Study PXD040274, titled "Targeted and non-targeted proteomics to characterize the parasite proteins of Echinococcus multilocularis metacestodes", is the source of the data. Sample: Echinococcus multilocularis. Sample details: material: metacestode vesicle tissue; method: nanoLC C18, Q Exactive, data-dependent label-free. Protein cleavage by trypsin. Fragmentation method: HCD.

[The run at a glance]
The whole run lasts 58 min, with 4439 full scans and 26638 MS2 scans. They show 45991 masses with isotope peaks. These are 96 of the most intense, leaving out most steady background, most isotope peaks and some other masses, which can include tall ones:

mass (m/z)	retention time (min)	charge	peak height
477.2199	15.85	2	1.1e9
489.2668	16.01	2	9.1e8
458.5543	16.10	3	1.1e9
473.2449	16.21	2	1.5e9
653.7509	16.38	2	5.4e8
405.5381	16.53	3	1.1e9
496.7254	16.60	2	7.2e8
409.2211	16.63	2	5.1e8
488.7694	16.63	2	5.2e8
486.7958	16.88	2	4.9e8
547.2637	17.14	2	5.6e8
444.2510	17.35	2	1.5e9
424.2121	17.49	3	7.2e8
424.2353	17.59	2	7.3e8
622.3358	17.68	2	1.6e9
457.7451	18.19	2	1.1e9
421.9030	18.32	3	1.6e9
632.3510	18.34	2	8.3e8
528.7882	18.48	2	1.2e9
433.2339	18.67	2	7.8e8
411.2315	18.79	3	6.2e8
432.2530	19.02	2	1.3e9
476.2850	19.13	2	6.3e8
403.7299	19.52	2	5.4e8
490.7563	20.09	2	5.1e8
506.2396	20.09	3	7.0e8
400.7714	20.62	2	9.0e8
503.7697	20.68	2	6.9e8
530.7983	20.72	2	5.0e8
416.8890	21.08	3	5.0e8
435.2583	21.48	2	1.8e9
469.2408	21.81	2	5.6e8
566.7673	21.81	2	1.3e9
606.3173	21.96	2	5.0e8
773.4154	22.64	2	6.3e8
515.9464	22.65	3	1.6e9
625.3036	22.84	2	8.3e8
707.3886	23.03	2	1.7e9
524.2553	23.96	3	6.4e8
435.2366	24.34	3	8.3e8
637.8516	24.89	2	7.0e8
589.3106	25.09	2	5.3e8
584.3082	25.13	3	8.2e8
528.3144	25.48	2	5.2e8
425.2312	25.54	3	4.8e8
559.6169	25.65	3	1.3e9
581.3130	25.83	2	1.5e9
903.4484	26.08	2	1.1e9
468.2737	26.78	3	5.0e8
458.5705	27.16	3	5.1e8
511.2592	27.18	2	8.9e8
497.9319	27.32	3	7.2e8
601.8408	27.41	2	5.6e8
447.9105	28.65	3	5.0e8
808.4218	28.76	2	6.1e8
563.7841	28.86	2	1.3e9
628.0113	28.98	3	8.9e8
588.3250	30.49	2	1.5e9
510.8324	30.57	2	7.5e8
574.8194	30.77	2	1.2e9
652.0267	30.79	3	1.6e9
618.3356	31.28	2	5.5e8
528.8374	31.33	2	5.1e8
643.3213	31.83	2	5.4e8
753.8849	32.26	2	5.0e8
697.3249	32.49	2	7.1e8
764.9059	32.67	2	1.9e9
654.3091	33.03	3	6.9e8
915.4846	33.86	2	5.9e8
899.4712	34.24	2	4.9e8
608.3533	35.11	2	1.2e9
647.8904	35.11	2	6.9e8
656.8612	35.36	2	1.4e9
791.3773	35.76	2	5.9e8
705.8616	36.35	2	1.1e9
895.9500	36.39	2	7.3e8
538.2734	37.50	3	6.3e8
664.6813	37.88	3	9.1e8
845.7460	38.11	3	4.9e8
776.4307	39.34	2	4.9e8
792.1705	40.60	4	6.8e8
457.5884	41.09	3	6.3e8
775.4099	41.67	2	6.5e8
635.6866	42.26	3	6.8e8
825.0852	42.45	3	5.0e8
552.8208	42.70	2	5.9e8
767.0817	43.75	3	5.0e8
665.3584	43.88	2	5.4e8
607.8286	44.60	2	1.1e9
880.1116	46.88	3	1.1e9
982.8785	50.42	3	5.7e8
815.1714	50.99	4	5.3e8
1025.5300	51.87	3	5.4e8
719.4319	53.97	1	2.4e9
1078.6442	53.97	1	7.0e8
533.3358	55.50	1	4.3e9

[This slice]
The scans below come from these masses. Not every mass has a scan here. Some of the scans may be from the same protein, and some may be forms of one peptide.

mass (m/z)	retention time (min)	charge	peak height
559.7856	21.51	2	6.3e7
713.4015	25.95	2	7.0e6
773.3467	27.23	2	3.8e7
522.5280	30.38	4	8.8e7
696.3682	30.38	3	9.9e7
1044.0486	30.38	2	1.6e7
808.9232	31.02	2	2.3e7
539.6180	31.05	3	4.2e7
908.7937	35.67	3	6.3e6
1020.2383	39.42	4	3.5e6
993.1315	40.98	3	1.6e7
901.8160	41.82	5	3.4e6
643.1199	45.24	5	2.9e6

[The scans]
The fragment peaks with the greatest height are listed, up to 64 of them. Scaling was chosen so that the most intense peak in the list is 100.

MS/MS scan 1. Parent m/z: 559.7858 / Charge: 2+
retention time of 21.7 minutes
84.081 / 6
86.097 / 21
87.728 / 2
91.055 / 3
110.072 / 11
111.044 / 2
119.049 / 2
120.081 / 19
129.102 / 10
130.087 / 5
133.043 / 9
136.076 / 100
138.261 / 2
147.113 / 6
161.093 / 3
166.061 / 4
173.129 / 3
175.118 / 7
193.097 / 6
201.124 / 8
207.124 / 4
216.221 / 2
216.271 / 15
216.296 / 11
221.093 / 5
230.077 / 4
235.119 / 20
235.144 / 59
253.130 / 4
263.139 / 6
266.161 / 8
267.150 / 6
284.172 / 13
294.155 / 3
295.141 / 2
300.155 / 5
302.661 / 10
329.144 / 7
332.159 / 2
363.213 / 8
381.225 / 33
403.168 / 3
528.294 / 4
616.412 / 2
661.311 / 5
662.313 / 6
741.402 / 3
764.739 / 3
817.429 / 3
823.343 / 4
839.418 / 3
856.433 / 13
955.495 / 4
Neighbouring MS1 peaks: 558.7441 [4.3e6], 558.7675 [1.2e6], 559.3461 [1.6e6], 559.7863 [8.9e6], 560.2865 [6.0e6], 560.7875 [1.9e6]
Possible peptides:
1. YVDNVFPHK - 99%
Source protein: Inorganic pyrophosphatase (EmuJ_000487400, A0A068Y611)
Fragment annotation: {"y1": 147.113, "y2": 284.172, "y3": 381.225, "y4": 528.294, "y6": 741.402, "y7": 856.433, "y8": 955.495, "b2": 263.139, "y1-H2O": 129.102, "y1-NH3": 130.087, "y2-H2O": 266.161, "y3-H2O": 363.213, "a2": 235.144, "int. PH-CO": 207.124, "int. DN": 230.077, "int. PH": 235.119, "int. VDN": 329.144, "immonium K-NH3": 84.081, "immonium H": 110.072, "immonium F": 120.081, "immonium Y": 136.076}

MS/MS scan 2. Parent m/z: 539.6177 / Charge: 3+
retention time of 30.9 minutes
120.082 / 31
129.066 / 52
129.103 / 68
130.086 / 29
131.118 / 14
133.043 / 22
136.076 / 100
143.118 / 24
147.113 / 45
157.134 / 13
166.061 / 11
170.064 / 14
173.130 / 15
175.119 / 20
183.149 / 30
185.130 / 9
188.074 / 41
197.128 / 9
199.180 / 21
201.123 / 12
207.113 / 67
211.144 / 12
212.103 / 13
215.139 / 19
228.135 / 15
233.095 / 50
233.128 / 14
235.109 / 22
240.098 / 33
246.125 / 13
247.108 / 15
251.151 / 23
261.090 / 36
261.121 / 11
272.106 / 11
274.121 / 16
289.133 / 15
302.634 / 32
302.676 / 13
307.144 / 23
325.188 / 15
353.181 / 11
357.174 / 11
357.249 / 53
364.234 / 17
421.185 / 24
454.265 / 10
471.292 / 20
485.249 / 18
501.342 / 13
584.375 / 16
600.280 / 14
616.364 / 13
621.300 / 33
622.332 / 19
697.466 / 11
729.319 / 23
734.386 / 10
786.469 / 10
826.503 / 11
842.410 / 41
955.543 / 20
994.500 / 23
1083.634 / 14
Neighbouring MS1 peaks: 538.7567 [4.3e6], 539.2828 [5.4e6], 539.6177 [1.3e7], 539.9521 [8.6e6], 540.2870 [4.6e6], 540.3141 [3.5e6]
Possible peptides:
1. MEIC[Carbamidomethyl]KEELLNPIK - 99%
Source protein: Inorganic pyrophosphatase (EmuJ_000487400, A0A068Y611)
Fragment annotation: {"y1": 147.113, "y3": 357.249, "y4": 471.292, "y5": 584.375, "y6": 697.466, "y7": 826.503, "y8": 955.543, "y9": 1083.634, "b2": 261.090, "y1-H2O": 129.103, "y1-NH3": 130.086, "y4-NH3": 454.265, "a2": 233.095, "int. LNP": 325.188, "immonium C(cam)": 133.043}

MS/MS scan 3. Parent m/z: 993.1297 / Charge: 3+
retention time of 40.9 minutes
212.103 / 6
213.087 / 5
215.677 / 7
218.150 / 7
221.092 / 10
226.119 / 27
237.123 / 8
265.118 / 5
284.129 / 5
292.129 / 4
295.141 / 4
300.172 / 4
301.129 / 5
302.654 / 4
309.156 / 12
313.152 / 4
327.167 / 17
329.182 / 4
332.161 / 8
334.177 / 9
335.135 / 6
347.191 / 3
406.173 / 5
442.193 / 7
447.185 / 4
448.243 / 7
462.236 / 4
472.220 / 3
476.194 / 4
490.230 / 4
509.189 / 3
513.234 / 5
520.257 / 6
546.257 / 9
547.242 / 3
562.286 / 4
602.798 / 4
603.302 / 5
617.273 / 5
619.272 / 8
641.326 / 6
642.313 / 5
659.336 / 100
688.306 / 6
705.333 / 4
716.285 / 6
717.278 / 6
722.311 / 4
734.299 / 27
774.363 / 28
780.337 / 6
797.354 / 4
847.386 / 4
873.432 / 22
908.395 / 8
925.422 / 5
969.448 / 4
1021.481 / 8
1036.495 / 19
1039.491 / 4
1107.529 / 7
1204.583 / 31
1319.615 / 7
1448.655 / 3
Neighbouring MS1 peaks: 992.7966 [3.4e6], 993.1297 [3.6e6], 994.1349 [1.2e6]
Possible peptides:
1. GYIWNYGALPQTYEDPAYVDPNTEAK isolated at M+2 - 95%
Source protein: Inorganic pyrophosphatase (EmuJ_000487400, A0A068Y611)
Fragment annotation: {"y2": 218.150, "y3": 347.191, "y4": 448.243, "y5": 562.286, "y6": 659.336, "y7": 774.363, "y8": 873.432, "y9": 1036.495, "y10": 1107.529, "y11": 1204.583, "y11^2": 602.798, "y12": 1319.615, "y13": 1448.655, "y17^2": 969.448, "b2": 221.092, "b3": 334.177, "b4": 520.257, "b6": 797.354, "b8": 925.422, "y3-H2O": 329.182, "y6-H2O": 641.326, "y6-NH3": 642.313, "b5-NH3": 617.273, "b6-NH3": 780.337, "b8-NH3": 908.395, "b9-NH3": 1021.481, "int. PN": 212.103, "int. DP": 213.087, "int. PQ": 226.119, "int. TY-CO": 237.123, "int. TY": 265.118, "int. YGA": 292.129, "int. PNT-H2O": 295.141, "int. IW": 300.172, "int. WN": 301.129, "int. PQT-H2O": 309.156, "int. PNT": 313.152, "int. PQT": 327.167, "int. PAY": 332.161, "int. NYG": 335.135, "int. NYGA": 406.173, "int. PNTE": 442.193, "int. DPAY": 447.185, "int. PQTY": 490.230, "int. TYED": 509.189, "int. PNTEA": 513.234, "int. PAYVD": 546.257, "int. PQTYE": 619.272, "int. PQTYED": 734.299, "y11^2 iso1": 603.302}

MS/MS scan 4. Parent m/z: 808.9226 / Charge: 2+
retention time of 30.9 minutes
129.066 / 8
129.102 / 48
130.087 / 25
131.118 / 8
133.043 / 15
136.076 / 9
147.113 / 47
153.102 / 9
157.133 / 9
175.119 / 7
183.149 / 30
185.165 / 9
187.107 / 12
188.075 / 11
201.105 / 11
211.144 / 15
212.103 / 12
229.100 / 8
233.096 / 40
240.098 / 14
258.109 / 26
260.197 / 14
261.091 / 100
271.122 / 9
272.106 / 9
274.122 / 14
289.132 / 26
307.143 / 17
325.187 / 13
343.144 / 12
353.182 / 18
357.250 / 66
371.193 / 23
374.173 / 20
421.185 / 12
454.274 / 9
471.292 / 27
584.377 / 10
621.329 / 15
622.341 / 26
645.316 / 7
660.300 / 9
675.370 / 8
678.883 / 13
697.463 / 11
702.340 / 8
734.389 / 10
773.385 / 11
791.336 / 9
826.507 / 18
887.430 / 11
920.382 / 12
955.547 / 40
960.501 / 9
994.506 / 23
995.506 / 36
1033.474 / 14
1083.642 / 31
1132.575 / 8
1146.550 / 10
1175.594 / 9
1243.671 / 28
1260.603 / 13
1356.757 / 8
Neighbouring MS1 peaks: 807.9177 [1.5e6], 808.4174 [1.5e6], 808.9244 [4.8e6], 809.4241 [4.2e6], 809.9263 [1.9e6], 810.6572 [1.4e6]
Same neutral mass as scan 2, in a different charge state and at about the same time. The peaks in common include scan 2's y1, y3, y4, y5, y6, y7, y8 and y9.
Possible peptides:
1. MEIC[Carbamidomethyl]KEELLNPIK - 99%
Source protein: Inorganic pyrophosphatase (EmuJ_000487400, A0A068Y611)
Fragment annotation: {"y1": 147.113, "y2": 260.197, "y3": 357.250, "y4": 471.292, "y5": 584.377, "y6": 697.463, "y7": 826.507, "y8": 955.547, "y9": 1083.642, "y10": 1243.671, "y10^2": 622.341, "y11": 1356.757, "y11^2": 678.883, "b2": 261.091, "b3": 374.173, "b6": 791.336, "b7": 920.382, "b8": 1033.474, "b9": 1146.550, "b10": 1260.603, "y1-H2O": 129.102, "y1-NH3": 130.087, "a2": 233.096, "int. PI-CO": 183.149, "int. PI": 211.144, "int. NP": 212.103, "int. IC[Carbamidomethyl]": 274.122, "int. C[Carbamidomethyl]K": 289.132, "int. LNP": 325.187, "immonium C(cam)": 133.043}
Further peaks fit a co-eluting peptide: EQLLHPYLSLNC[Carbamidomethyl]K [z=2] - b2 258.109, y2 307.143, b3 371.193, y3 421.185, y6 734.389, y8 994.506

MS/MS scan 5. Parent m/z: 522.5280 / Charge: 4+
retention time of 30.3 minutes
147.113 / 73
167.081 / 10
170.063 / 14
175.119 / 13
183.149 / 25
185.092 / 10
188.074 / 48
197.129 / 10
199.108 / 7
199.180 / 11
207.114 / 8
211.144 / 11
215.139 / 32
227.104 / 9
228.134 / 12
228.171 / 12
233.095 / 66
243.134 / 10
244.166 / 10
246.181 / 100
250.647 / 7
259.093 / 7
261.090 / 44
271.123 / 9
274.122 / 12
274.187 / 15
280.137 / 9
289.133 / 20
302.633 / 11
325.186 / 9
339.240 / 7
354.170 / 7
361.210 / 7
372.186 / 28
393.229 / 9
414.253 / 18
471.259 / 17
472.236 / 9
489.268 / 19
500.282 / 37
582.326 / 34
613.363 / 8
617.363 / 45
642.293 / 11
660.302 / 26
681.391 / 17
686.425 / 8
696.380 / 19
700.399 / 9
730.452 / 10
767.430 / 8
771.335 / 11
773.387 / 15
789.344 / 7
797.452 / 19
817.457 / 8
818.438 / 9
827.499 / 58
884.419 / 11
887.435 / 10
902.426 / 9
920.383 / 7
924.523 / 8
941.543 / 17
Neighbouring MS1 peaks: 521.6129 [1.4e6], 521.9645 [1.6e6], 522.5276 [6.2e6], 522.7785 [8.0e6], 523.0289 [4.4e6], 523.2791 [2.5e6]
Relative to scan 2, this peptide measures about 470.25 Da heavier. The peaks in common include scan 2's b2 and y1. Moved by the same mass: that scan's y3 to 827.499 (y7 here), y4 to 941.543 (y8 here).
Possible peptides:
1. MEIC[Carbamidomethyl]KEELLNPIKQDVK - 99%
Source protein: Inorganic pyrophosphatase (EmuJ_000487400, A0A068Y611)
Fragment annotation: {"y1": 147.113, "y2": 246.181, "y3": 361.210, "y4": 489.268, "y5": 617.363, "y6": 730.452, "y7": 827.499, "y7^2": 414.253, "y8": 941.543, "b2": 261.090, "b7": 920.383, "y2-H2O": 228.171, "y4-H2O": 471.259, "y4-NH3": 472.236, "y8-NH3": 924.523, "a2": 233.095, "int. PI-CO": 183.149, "int. PI": 211.144, "int. EI-CO": 215.139, "int. LN": 228.134, "int. EI": 243.134, "int. EE": 259.093, "int. IC[Carbamidomethyl]": 274.122, "int. C[Carbamidomethyl]K": 289.133, "int. LNP": 325.186, "int. PIK": 339.240, "int. KQD": 372.186, "int. PIKQD": 582.326, "int. PIKQDV": 681.391}

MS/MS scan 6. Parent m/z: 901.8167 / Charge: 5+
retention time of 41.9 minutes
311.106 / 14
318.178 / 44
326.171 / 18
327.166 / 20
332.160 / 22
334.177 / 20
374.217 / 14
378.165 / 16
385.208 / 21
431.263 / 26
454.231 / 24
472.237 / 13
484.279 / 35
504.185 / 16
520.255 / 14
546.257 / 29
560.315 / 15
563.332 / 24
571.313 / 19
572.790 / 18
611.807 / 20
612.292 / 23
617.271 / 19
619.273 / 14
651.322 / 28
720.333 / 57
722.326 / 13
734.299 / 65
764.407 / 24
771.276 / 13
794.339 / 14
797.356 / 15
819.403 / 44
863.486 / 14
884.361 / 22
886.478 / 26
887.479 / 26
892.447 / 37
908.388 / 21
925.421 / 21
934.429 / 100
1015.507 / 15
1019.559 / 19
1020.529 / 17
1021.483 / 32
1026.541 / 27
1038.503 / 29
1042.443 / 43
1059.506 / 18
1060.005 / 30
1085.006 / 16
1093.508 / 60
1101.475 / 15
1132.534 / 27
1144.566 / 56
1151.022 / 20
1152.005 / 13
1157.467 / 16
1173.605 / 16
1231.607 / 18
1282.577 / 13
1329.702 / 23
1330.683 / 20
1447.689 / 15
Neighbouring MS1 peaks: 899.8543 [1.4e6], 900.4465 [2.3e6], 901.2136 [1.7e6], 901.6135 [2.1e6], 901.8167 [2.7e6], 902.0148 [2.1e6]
Possible peptides:
1. GYIWNYGALPQTYEDPAYVDPNTEAKGDNDPIDVC[Carbamidomethyl]EIGNK isolated at M+3 - 90%
Source protein: Inorganic pyrophosphatase (EmuJ_000487400, A0A068Y611)
Fragment annotation: {"y3": 318.178, "y4": 431.263, "y6": 720.333, "y7": 819.403, "y8": 934.429, "y10": 1144.566, "y10^2": 572.790, "y20^2": 1093.508, "y21^2": 1151.022, "b3": 334.177, "b4": 520.255, "b6": 797.356, "b8": 925.421, "b9": 1038.503, "b5-NH3": 617.271, "b8-NH3": 908.388, "b9-NH3": 1021.483, "int. DPI": 326.171, "int. PQT": 327.166, "int. PAY": 332.160, "int. YVD": 378.165, "int. PAYVD": 546.257, "int. PQTYE": 619.273, "int. PQTYED": 734.299}

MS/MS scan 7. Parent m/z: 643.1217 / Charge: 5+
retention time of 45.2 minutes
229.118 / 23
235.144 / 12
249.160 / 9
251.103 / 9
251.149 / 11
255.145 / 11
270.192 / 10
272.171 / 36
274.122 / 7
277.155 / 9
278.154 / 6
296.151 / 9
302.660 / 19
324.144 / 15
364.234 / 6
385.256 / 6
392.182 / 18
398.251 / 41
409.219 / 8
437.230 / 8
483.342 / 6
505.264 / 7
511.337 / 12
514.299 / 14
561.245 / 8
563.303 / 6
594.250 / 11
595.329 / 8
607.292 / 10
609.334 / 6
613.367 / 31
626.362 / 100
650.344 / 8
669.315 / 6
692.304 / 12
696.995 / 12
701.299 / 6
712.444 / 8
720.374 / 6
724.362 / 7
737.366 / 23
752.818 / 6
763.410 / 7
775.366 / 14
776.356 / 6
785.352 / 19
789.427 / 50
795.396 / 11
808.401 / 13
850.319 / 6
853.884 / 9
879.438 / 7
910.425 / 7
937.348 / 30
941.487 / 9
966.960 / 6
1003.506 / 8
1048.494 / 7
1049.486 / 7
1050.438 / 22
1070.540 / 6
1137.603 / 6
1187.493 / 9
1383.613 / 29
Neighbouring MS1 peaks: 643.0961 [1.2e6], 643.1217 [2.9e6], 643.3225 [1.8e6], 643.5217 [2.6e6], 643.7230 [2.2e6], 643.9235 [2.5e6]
Possible peptides:
1. HGPISPFHDINLHHDSSNTFNMVVEIPR isolated at M+1 - 75%
2. another sequence or form - 25%
Source protein: Inorganic pyrophosphatase (EmuJ_000487400, A0A068Y611), if the peptide is right
Fragment annotation: {"y2": 272.171, "y3": 385.256, "y4": 514.299, "y5": 613.367, "b18^3": 669.315, "y2-NH3": 255.145, "b13-H2O^2": 724.362}

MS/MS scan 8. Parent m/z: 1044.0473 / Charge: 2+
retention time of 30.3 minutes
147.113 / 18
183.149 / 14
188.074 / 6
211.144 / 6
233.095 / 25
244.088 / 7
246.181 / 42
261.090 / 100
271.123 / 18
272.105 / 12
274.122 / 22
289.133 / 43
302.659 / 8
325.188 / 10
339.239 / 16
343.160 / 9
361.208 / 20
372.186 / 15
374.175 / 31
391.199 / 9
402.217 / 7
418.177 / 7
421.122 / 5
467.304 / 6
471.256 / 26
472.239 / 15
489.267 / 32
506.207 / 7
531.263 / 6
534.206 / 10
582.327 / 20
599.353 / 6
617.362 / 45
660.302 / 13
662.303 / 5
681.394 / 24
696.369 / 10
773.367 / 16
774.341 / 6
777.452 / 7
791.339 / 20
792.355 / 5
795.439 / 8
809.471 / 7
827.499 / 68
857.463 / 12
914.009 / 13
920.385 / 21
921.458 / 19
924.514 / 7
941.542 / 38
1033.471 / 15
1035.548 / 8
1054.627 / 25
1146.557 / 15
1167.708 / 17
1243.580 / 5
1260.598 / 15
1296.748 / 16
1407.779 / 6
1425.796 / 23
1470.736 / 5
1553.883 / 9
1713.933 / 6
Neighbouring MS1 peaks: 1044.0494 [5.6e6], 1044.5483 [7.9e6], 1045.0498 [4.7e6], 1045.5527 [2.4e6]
The same neutral mass as scan 5, in a different charge state and at about the same time. Shared peaks include scan 5's b7, y1, y2, y3, y4, y5, y7 and y8.
Possible peptides:
1. MEIC[Carbamidomethyl]KEELLNPIKQDVK - 99%
Source protein: Inorganic pyrophosphatase (EmuJ_000487400, A0A068Y611)
Fragment annotation: {"y1": 147.113, "y2": 246.181, "y3": 361.208, "y4": 489.267, "y5": 617.362, "y7": 827.499, "y8": 941.542, "y9": 1054.627, "y10": 1167.708, "y11": 1296.748, "y12": 1425.796, "y13": 1553.883, "y13^2": 777.452, "y14": 1713.933, "y14^2": 857.463, "y15^2": 914.009, "b2": 261.090, "b3": 374.175, "b4": 534.206, "b5": 662.303, "b6": 791.339, "b7": 920.385, "b8": 1033.471, "b9": 1146.557, "b10": 1260.598, "b12": 1470.736, "b15^2": 921.458, "y4-H2O": 471.256, "y4-NH3": 472.239, "y5-H2O": 599.353, "y8-NH3": 924.514, "y12-H2O": 1407.779, "b10-NH3": 1243.580, "a2": 233.095, "a4": 506.207, "int. PI-CO": 183.149, "int. PI": 211.144, "int. IC[Carbamidomethyl]": 274.122, "int. C[Carbamidomethyl]K": 289.133, "int. LNP": 325.188, "int. PIK": 339.239, "int. QDV": 343.160, "int. KQD": 372.186, "int. IC[Carbamidomethyl]K": 402.217, "int. C[Carbamidomethyl]KE": 418.177, "int. EIC[Carbamidomethyl]K": 531.263, "int. PIKQD": 582.327, "int. PIKQDV": 681.394}

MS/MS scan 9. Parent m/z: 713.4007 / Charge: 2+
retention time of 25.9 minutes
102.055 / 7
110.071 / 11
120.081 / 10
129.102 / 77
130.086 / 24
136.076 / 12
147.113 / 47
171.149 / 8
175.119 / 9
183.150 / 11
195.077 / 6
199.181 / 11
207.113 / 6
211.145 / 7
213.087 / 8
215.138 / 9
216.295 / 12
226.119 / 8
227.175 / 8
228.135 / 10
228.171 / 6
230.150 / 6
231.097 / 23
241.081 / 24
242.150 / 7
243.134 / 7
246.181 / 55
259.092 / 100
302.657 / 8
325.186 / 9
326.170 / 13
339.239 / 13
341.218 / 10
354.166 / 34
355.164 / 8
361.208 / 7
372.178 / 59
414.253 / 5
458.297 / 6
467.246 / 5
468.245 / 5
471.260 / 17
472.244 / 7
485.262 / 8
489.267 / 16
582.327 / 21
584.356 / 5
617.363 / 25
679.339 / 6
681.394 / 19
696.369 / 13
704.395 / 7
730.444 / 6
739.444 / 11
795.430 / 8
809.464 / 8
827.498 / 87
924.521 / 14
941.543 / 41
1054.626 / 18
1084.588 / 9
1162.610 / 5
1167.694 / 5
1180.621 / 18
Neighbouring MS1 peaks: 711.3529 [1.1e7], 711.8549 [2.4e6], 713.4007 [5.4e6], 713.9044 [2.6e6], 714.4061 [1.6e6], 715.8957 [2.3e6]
Relative to scan 8, this peptide measures about 661.29 Da lighter. Recurring here: scan 8's y1, y2, y3, y4, y5, y7, y8 and y9. Moved by the same mass: that scan's b7 to 259.092 (b2 here), b8 to 372.178 (b3 here), b9 to 485.262 (b4 here).
Possible peptides:
1. EELLNPIKQDVK - 99%
Source protein: Inorganic pyrophosphatase (EmuJ_000487400, A0A068Y611)
Fragment annotation: {"y1": 147.113, "y2": 246.181, "y3": 361.208, "y4": 489.267, "y5": 617.363, "y6": 730.444, "y7": 827.498, "y7^2": 414.253, "y8": 941.543, "y9": 1054.626, "y10^2": 584.356, "b2": 259.092, "b3": 372.178, "b4": 485.262, "b10": 1180.621, "y1-H2O": 129.102, "y1-NH3": 130.086, "y2-H2O": 228.171, "y4-H2O": 471.260, "y4-NH3": 472.244, "y8-NH3": 924.521, "b2-H2O": 241.081, "b3-H2O": 354.166, "b4-H2O": 467.246, "b10-H2O": 1162.610, "a1": 102.055, "a2": 231.097, "precursor-H2O^2": 704.395, "int. PI-CO": 183.150, "int. LL-CO": 199.181, "int. PI": 211.145, "int. EL-CO": 215.138, "int. LL": 227.175, "int. LN": 228.135, "int. EL": 243.134, "int. LNP": 325.186, "int. PIK": 339.239, "int. LLN": 341.218, "int. PIKQD": 582.327, "int. PIKQDV": 681.394}

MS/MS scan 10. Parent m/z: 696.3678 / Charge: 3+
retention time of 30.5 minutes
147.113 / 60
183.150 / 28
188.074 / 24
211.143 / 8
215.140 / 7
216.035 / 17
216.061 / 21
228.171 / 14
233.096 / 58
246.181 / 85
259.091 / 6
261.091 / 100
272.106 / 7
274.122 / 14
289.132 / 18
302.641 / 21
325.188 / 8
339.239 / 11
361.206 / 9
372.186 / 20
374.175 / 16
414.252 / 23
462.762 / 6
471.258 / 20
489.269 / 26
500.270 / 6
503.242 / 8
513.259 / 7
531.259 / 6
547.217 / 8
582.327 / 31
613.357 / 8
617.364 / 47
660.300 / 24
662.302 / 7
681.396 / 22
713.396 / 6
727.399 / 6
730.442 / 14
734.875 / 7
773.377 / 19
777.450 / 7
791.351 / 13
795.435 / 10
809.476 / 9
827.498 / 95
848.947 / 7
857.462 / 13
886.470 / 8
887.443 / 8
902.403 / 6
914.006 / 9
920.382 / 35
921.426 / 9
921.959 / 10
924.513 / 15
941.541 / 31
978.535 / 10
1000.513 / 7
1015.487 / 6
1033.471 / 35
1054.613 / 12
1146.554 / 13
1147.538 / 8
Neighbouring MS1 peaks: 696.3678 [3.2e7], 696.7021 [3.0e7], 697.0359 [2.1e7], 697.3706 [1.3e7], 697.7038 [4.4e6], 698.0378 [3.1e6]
The same neutral mass as scan 5, in a different charge state and at about the same time. Shared peaks include scan 5's y2, y3, y4, y5, y6, y7, y7^2 and y8.
Possible peptides:
1. MEIC[Carbamidomethyl]KEELLNPIKQDVK - 99%
Source protein: Inorganic pyrophosphatase (EmuJ_000487400, A0A068Y611)
Fragment annotation: {"y1": 147.113, "y2": 246.181, "y3": 361.206, "y4": 489.269, "y5": 617.364, "y6": 730.442, "y7": 827.498, "y7^2": 414.252, "y8": 941.541, "y9": 1054.613, "y12^2": 713.396, "y13^2": 777.450, "y14^2": 857.462, "y15^2": 914.006, "y16^2": 978.535, "b2": 261.091, "b3": 374.175, "b5": 662.302, "b6": 791.351, "b7": 920.382, "b8": 1033.471, "b9": 1146.554, "y2-H2O": 228.171, "y4-H2O": 471.258, "y8-NH3": 924.513, "y8-NH3^2": 462.762, "y14-NH3^2": 848.947, "a2": 233.096, "int. PI-CO": 183.150, "int. PI": 211.143, "int. EE": 259.091, "int. IC[Carbamidomethyl]": 274.122, "int. C[Carbamidomethyl]K": 289.132, "int. LNP": 325.188, "int. PIK": 339.239, "int. KQD": 372.186, "int. KEEL": 500.270, "int. EIC[Carbamidomethyl]K": 531.259, "int. C[Carbamidomethyl]KEE": 547.217, "int. PIKQD": 582.327, "int. PIKQDV": 681.396}

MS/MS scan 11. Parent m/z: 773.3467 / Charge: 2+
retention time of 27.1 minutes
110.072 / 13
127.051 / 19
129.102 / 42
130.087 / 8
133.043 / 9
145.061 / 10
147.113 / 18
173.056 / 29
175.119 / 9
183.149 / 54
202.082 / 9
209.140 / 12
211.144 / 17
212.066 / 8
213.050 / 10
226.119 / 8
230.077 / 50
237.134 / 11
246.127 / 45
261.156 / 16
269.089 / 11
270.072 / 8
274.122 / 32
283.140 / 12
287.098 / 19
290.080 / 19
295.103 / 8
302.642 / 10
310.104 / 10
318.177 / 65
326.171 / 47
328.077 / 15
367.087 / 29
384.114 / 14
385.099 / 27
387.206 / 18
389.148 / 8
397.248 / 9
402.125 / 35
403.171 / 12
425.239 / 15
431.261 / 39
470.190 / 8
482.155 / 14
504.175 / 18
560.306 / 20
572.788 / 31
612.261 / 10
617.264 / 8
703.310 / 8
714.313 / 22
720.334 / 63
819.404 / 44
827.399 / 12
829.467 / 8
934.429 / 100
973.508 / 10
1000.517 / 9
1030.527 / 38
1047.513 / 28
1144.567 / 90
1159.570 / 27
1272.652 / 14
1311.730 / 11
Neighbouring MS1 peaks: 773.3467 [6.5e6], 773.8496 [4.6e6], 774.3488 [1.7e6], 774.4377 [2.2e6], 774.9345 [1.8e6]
Possible peptides:
1. GDNDPIDVC[Carbamidomethyl]EIGNK - 99%
Source protein: Inorganic pyrophosphatase (EmuJ_000487400, A0A068Y611)
Fragment annotation: {"y1": 147.113, "y2": 261.156, "y3": 318.177, "y4": 431.261, "y5": 560.306, "y6": 720.334, "y7": 819.404, "y8": 934.429, "y9": 1047.513, "y10": 1144.567, "y10^2": 572.788, "b2": 173.056, "b3": 287.098, "b4": 402.125, "b6": 612.261, "y1-H2O": 129.102, "y1-NH3": 130.087, "y6-NH3": 703.310, "b3-H2O": 269.089, "b3-NH3": 270.072, "b4-H2O": 384.114, "b4-NH3": 385.099, "b5-NH3": 482.155, "a2": 145.061, "int. PI-CO": 183.149, "int. DN-CO": 202.082, "int. PI": 211.144, "int. DN": 230.077, "int. C[Carbamidomethyl]E": 290.080, "int. DPI": 326.171, "int. VC[Carbamidomethyl]E": 389.148, "int. PIDV": 425.239, "int. DVC[Carbamidomethyl]E": 504.175, "int. PIDVC[Carbamidomethyl]E": 714.313, "immonium C(cam)": 133.043}

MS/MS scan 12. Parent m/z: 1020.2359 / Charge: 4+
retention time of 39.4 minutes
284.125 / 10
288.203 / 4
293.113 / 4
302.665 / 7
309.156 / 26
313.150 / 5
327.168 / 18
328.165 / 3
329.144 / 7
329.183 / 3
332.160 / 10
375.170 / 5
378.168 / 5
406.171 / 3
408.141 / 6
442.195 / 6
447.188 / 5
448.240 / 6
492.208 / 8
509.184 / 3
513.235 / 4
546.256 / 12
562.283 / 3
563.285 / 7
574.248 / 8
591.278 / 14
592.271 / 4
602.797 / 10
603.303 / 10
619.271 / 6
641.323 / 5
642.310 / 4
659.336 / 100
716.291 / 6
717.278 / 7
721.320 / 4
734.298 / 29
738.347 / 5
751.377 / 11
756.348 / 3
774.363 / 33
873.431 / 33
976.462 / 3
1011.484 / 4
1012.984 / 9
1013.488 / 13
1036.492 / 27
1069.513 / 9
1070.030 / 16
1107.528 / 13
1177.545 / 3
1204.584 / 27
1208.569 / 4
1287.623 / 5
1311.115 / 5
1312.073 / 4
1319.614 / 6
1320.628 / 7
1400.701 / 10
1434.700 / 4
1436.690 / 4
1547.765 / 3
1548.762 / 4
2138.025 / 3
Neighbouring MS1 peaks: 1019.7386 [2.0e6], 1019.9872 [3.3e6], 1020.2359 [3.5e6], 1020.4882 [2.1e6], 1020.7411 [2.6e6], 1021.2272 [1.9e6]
Possible peptides:
1. YVDNVFPHKGYIWNYGALPQTYEDPAYVDPNTEAK isolated at M+3 - 75%
2. YVDNVFPHKGYIWN[Deamidated]YGALPQTYEDPAYVDPNTEAK isolated at M+2 - 10%
3. another sequence or form - 15%
The 1 Da shift has two readings: isotope or deamidation.
Source protein: Inorganic pyrophosphatase (EmuJ_000487400, A0A068Y611)
Fragment annotation (first sequence): {"y4": 448.240, "y5": 562.283, "y6": 659.336, "y7": 774.363, "y8": 873.431, "y9": 1036.492, "y10": 1107.528, "y11": 1204.584, "y11^2": 602.797, "y12": 1319.614, "b3": 378.168, "b4": 492.208, "b5": 591.278, "b6": 738.347, "b11": 1320.628, "b17^2": 1012.984, "b18": 2138.025, "y3-H2O": 329.183, "y6-H2O": 641.323, "y6-NH3": 642.310, "y7-H2O": 756.348, "b5-NH3": 574.248, "b6-NH3": 721.320, "a5": 563.285, "int. DPA": 284.125, "int. YE": 293.113, "int. PQT-H2O": 309.156, "int. PNT": 313.150, "int. PQT": 327.168, "int. VDN": 329.144, "int. PAY": 332.160, "int. NYGA": 406.171, "int. YED": 408.141, "int. PNTE": 442.195, "int. DPAY": 447.188, "int. TYED": 509.184, "int. PAYVD": 546.256, "int. PQTYE": 619.271, "int. PQTYED": 734.298, "y11^2 iso1": 603.303, "b17^2 iso1": 1013.488}

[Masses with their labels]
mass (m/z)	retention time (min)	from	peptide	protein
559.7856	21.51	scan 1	YVDNVFPHK	Inorganic pyrophosphatase (A0A068Y611)
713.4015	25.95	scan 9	EELLNPIKQDVK	Inorganic pyrophosphatase (A0A068Y611)
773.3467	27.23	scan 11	GDNDPIDVC[Carbamidomethyl]EIGNK	Inorganic pyrophosphatase (A0A068Y611)
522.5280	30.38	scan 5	MEIC[Carbamidomethyl]KEELLNPIKQDVK	Inorganic pyrophosphatase (A0A068Y611)
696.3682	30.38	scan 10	MEIC[Carbamidomethyl]KEELLNPIKQDVK	Inorganic pyrophosphatase (A0A068Y611)
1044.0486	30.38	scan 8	MEIC[Carbamidomethyl]KEELLNPIKQDVK	Inorganic pyrophosphatase (A0A068Y611)
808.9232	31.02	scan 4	MEIC[Carbamidomethyl]KEELLNPIK	Inorganic pyrophosphatase (A0A068Y611)
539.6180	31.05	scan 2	MEIC[Carbamidomethyl]KEELLNPIK	Inorganic pyrophosphatase (A0A068Y611)
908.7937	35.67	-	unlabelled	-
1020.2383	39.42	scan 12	YVDNVFPHKGYIWNYGALPQTYEDPAYVDPNTEAK isolated at M+3 (uncertain)	Inorganic pyrophosphatase (A0A068Y611)
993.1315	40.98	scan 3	GYIWNYGALPQTYEDPAYVDPNTEAK isolated at M+2	Inorganic pyrophosphatase (A0A068Y611)
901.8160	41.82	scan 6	GYIWNYGALPQTYEDPAYVDPNTEAKGDNDPIDVC[Carbamidomethyl]EIGNK isolated at M+3	Inorganic pyrophosphatase (A0A068Y611)
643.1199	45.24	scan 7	HGPISPFHDINLHHDSSNTFNMVVEIPR isolated at M+1 (uncertain)	Inorganic pyrophosphatase (A0A068Y611), if the peptide is right

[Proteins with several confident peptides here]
- Scans 1, 2, 3, 4, 5, 6, 8, 9, 10, 11 and 12: 8 peptides of Inorganic pyrophosphatase (EmuJ_000487400, A0A068Y611). These scans cover residues 58-74 and 80-128 of its 288 residues. Scan 7 may belong here too.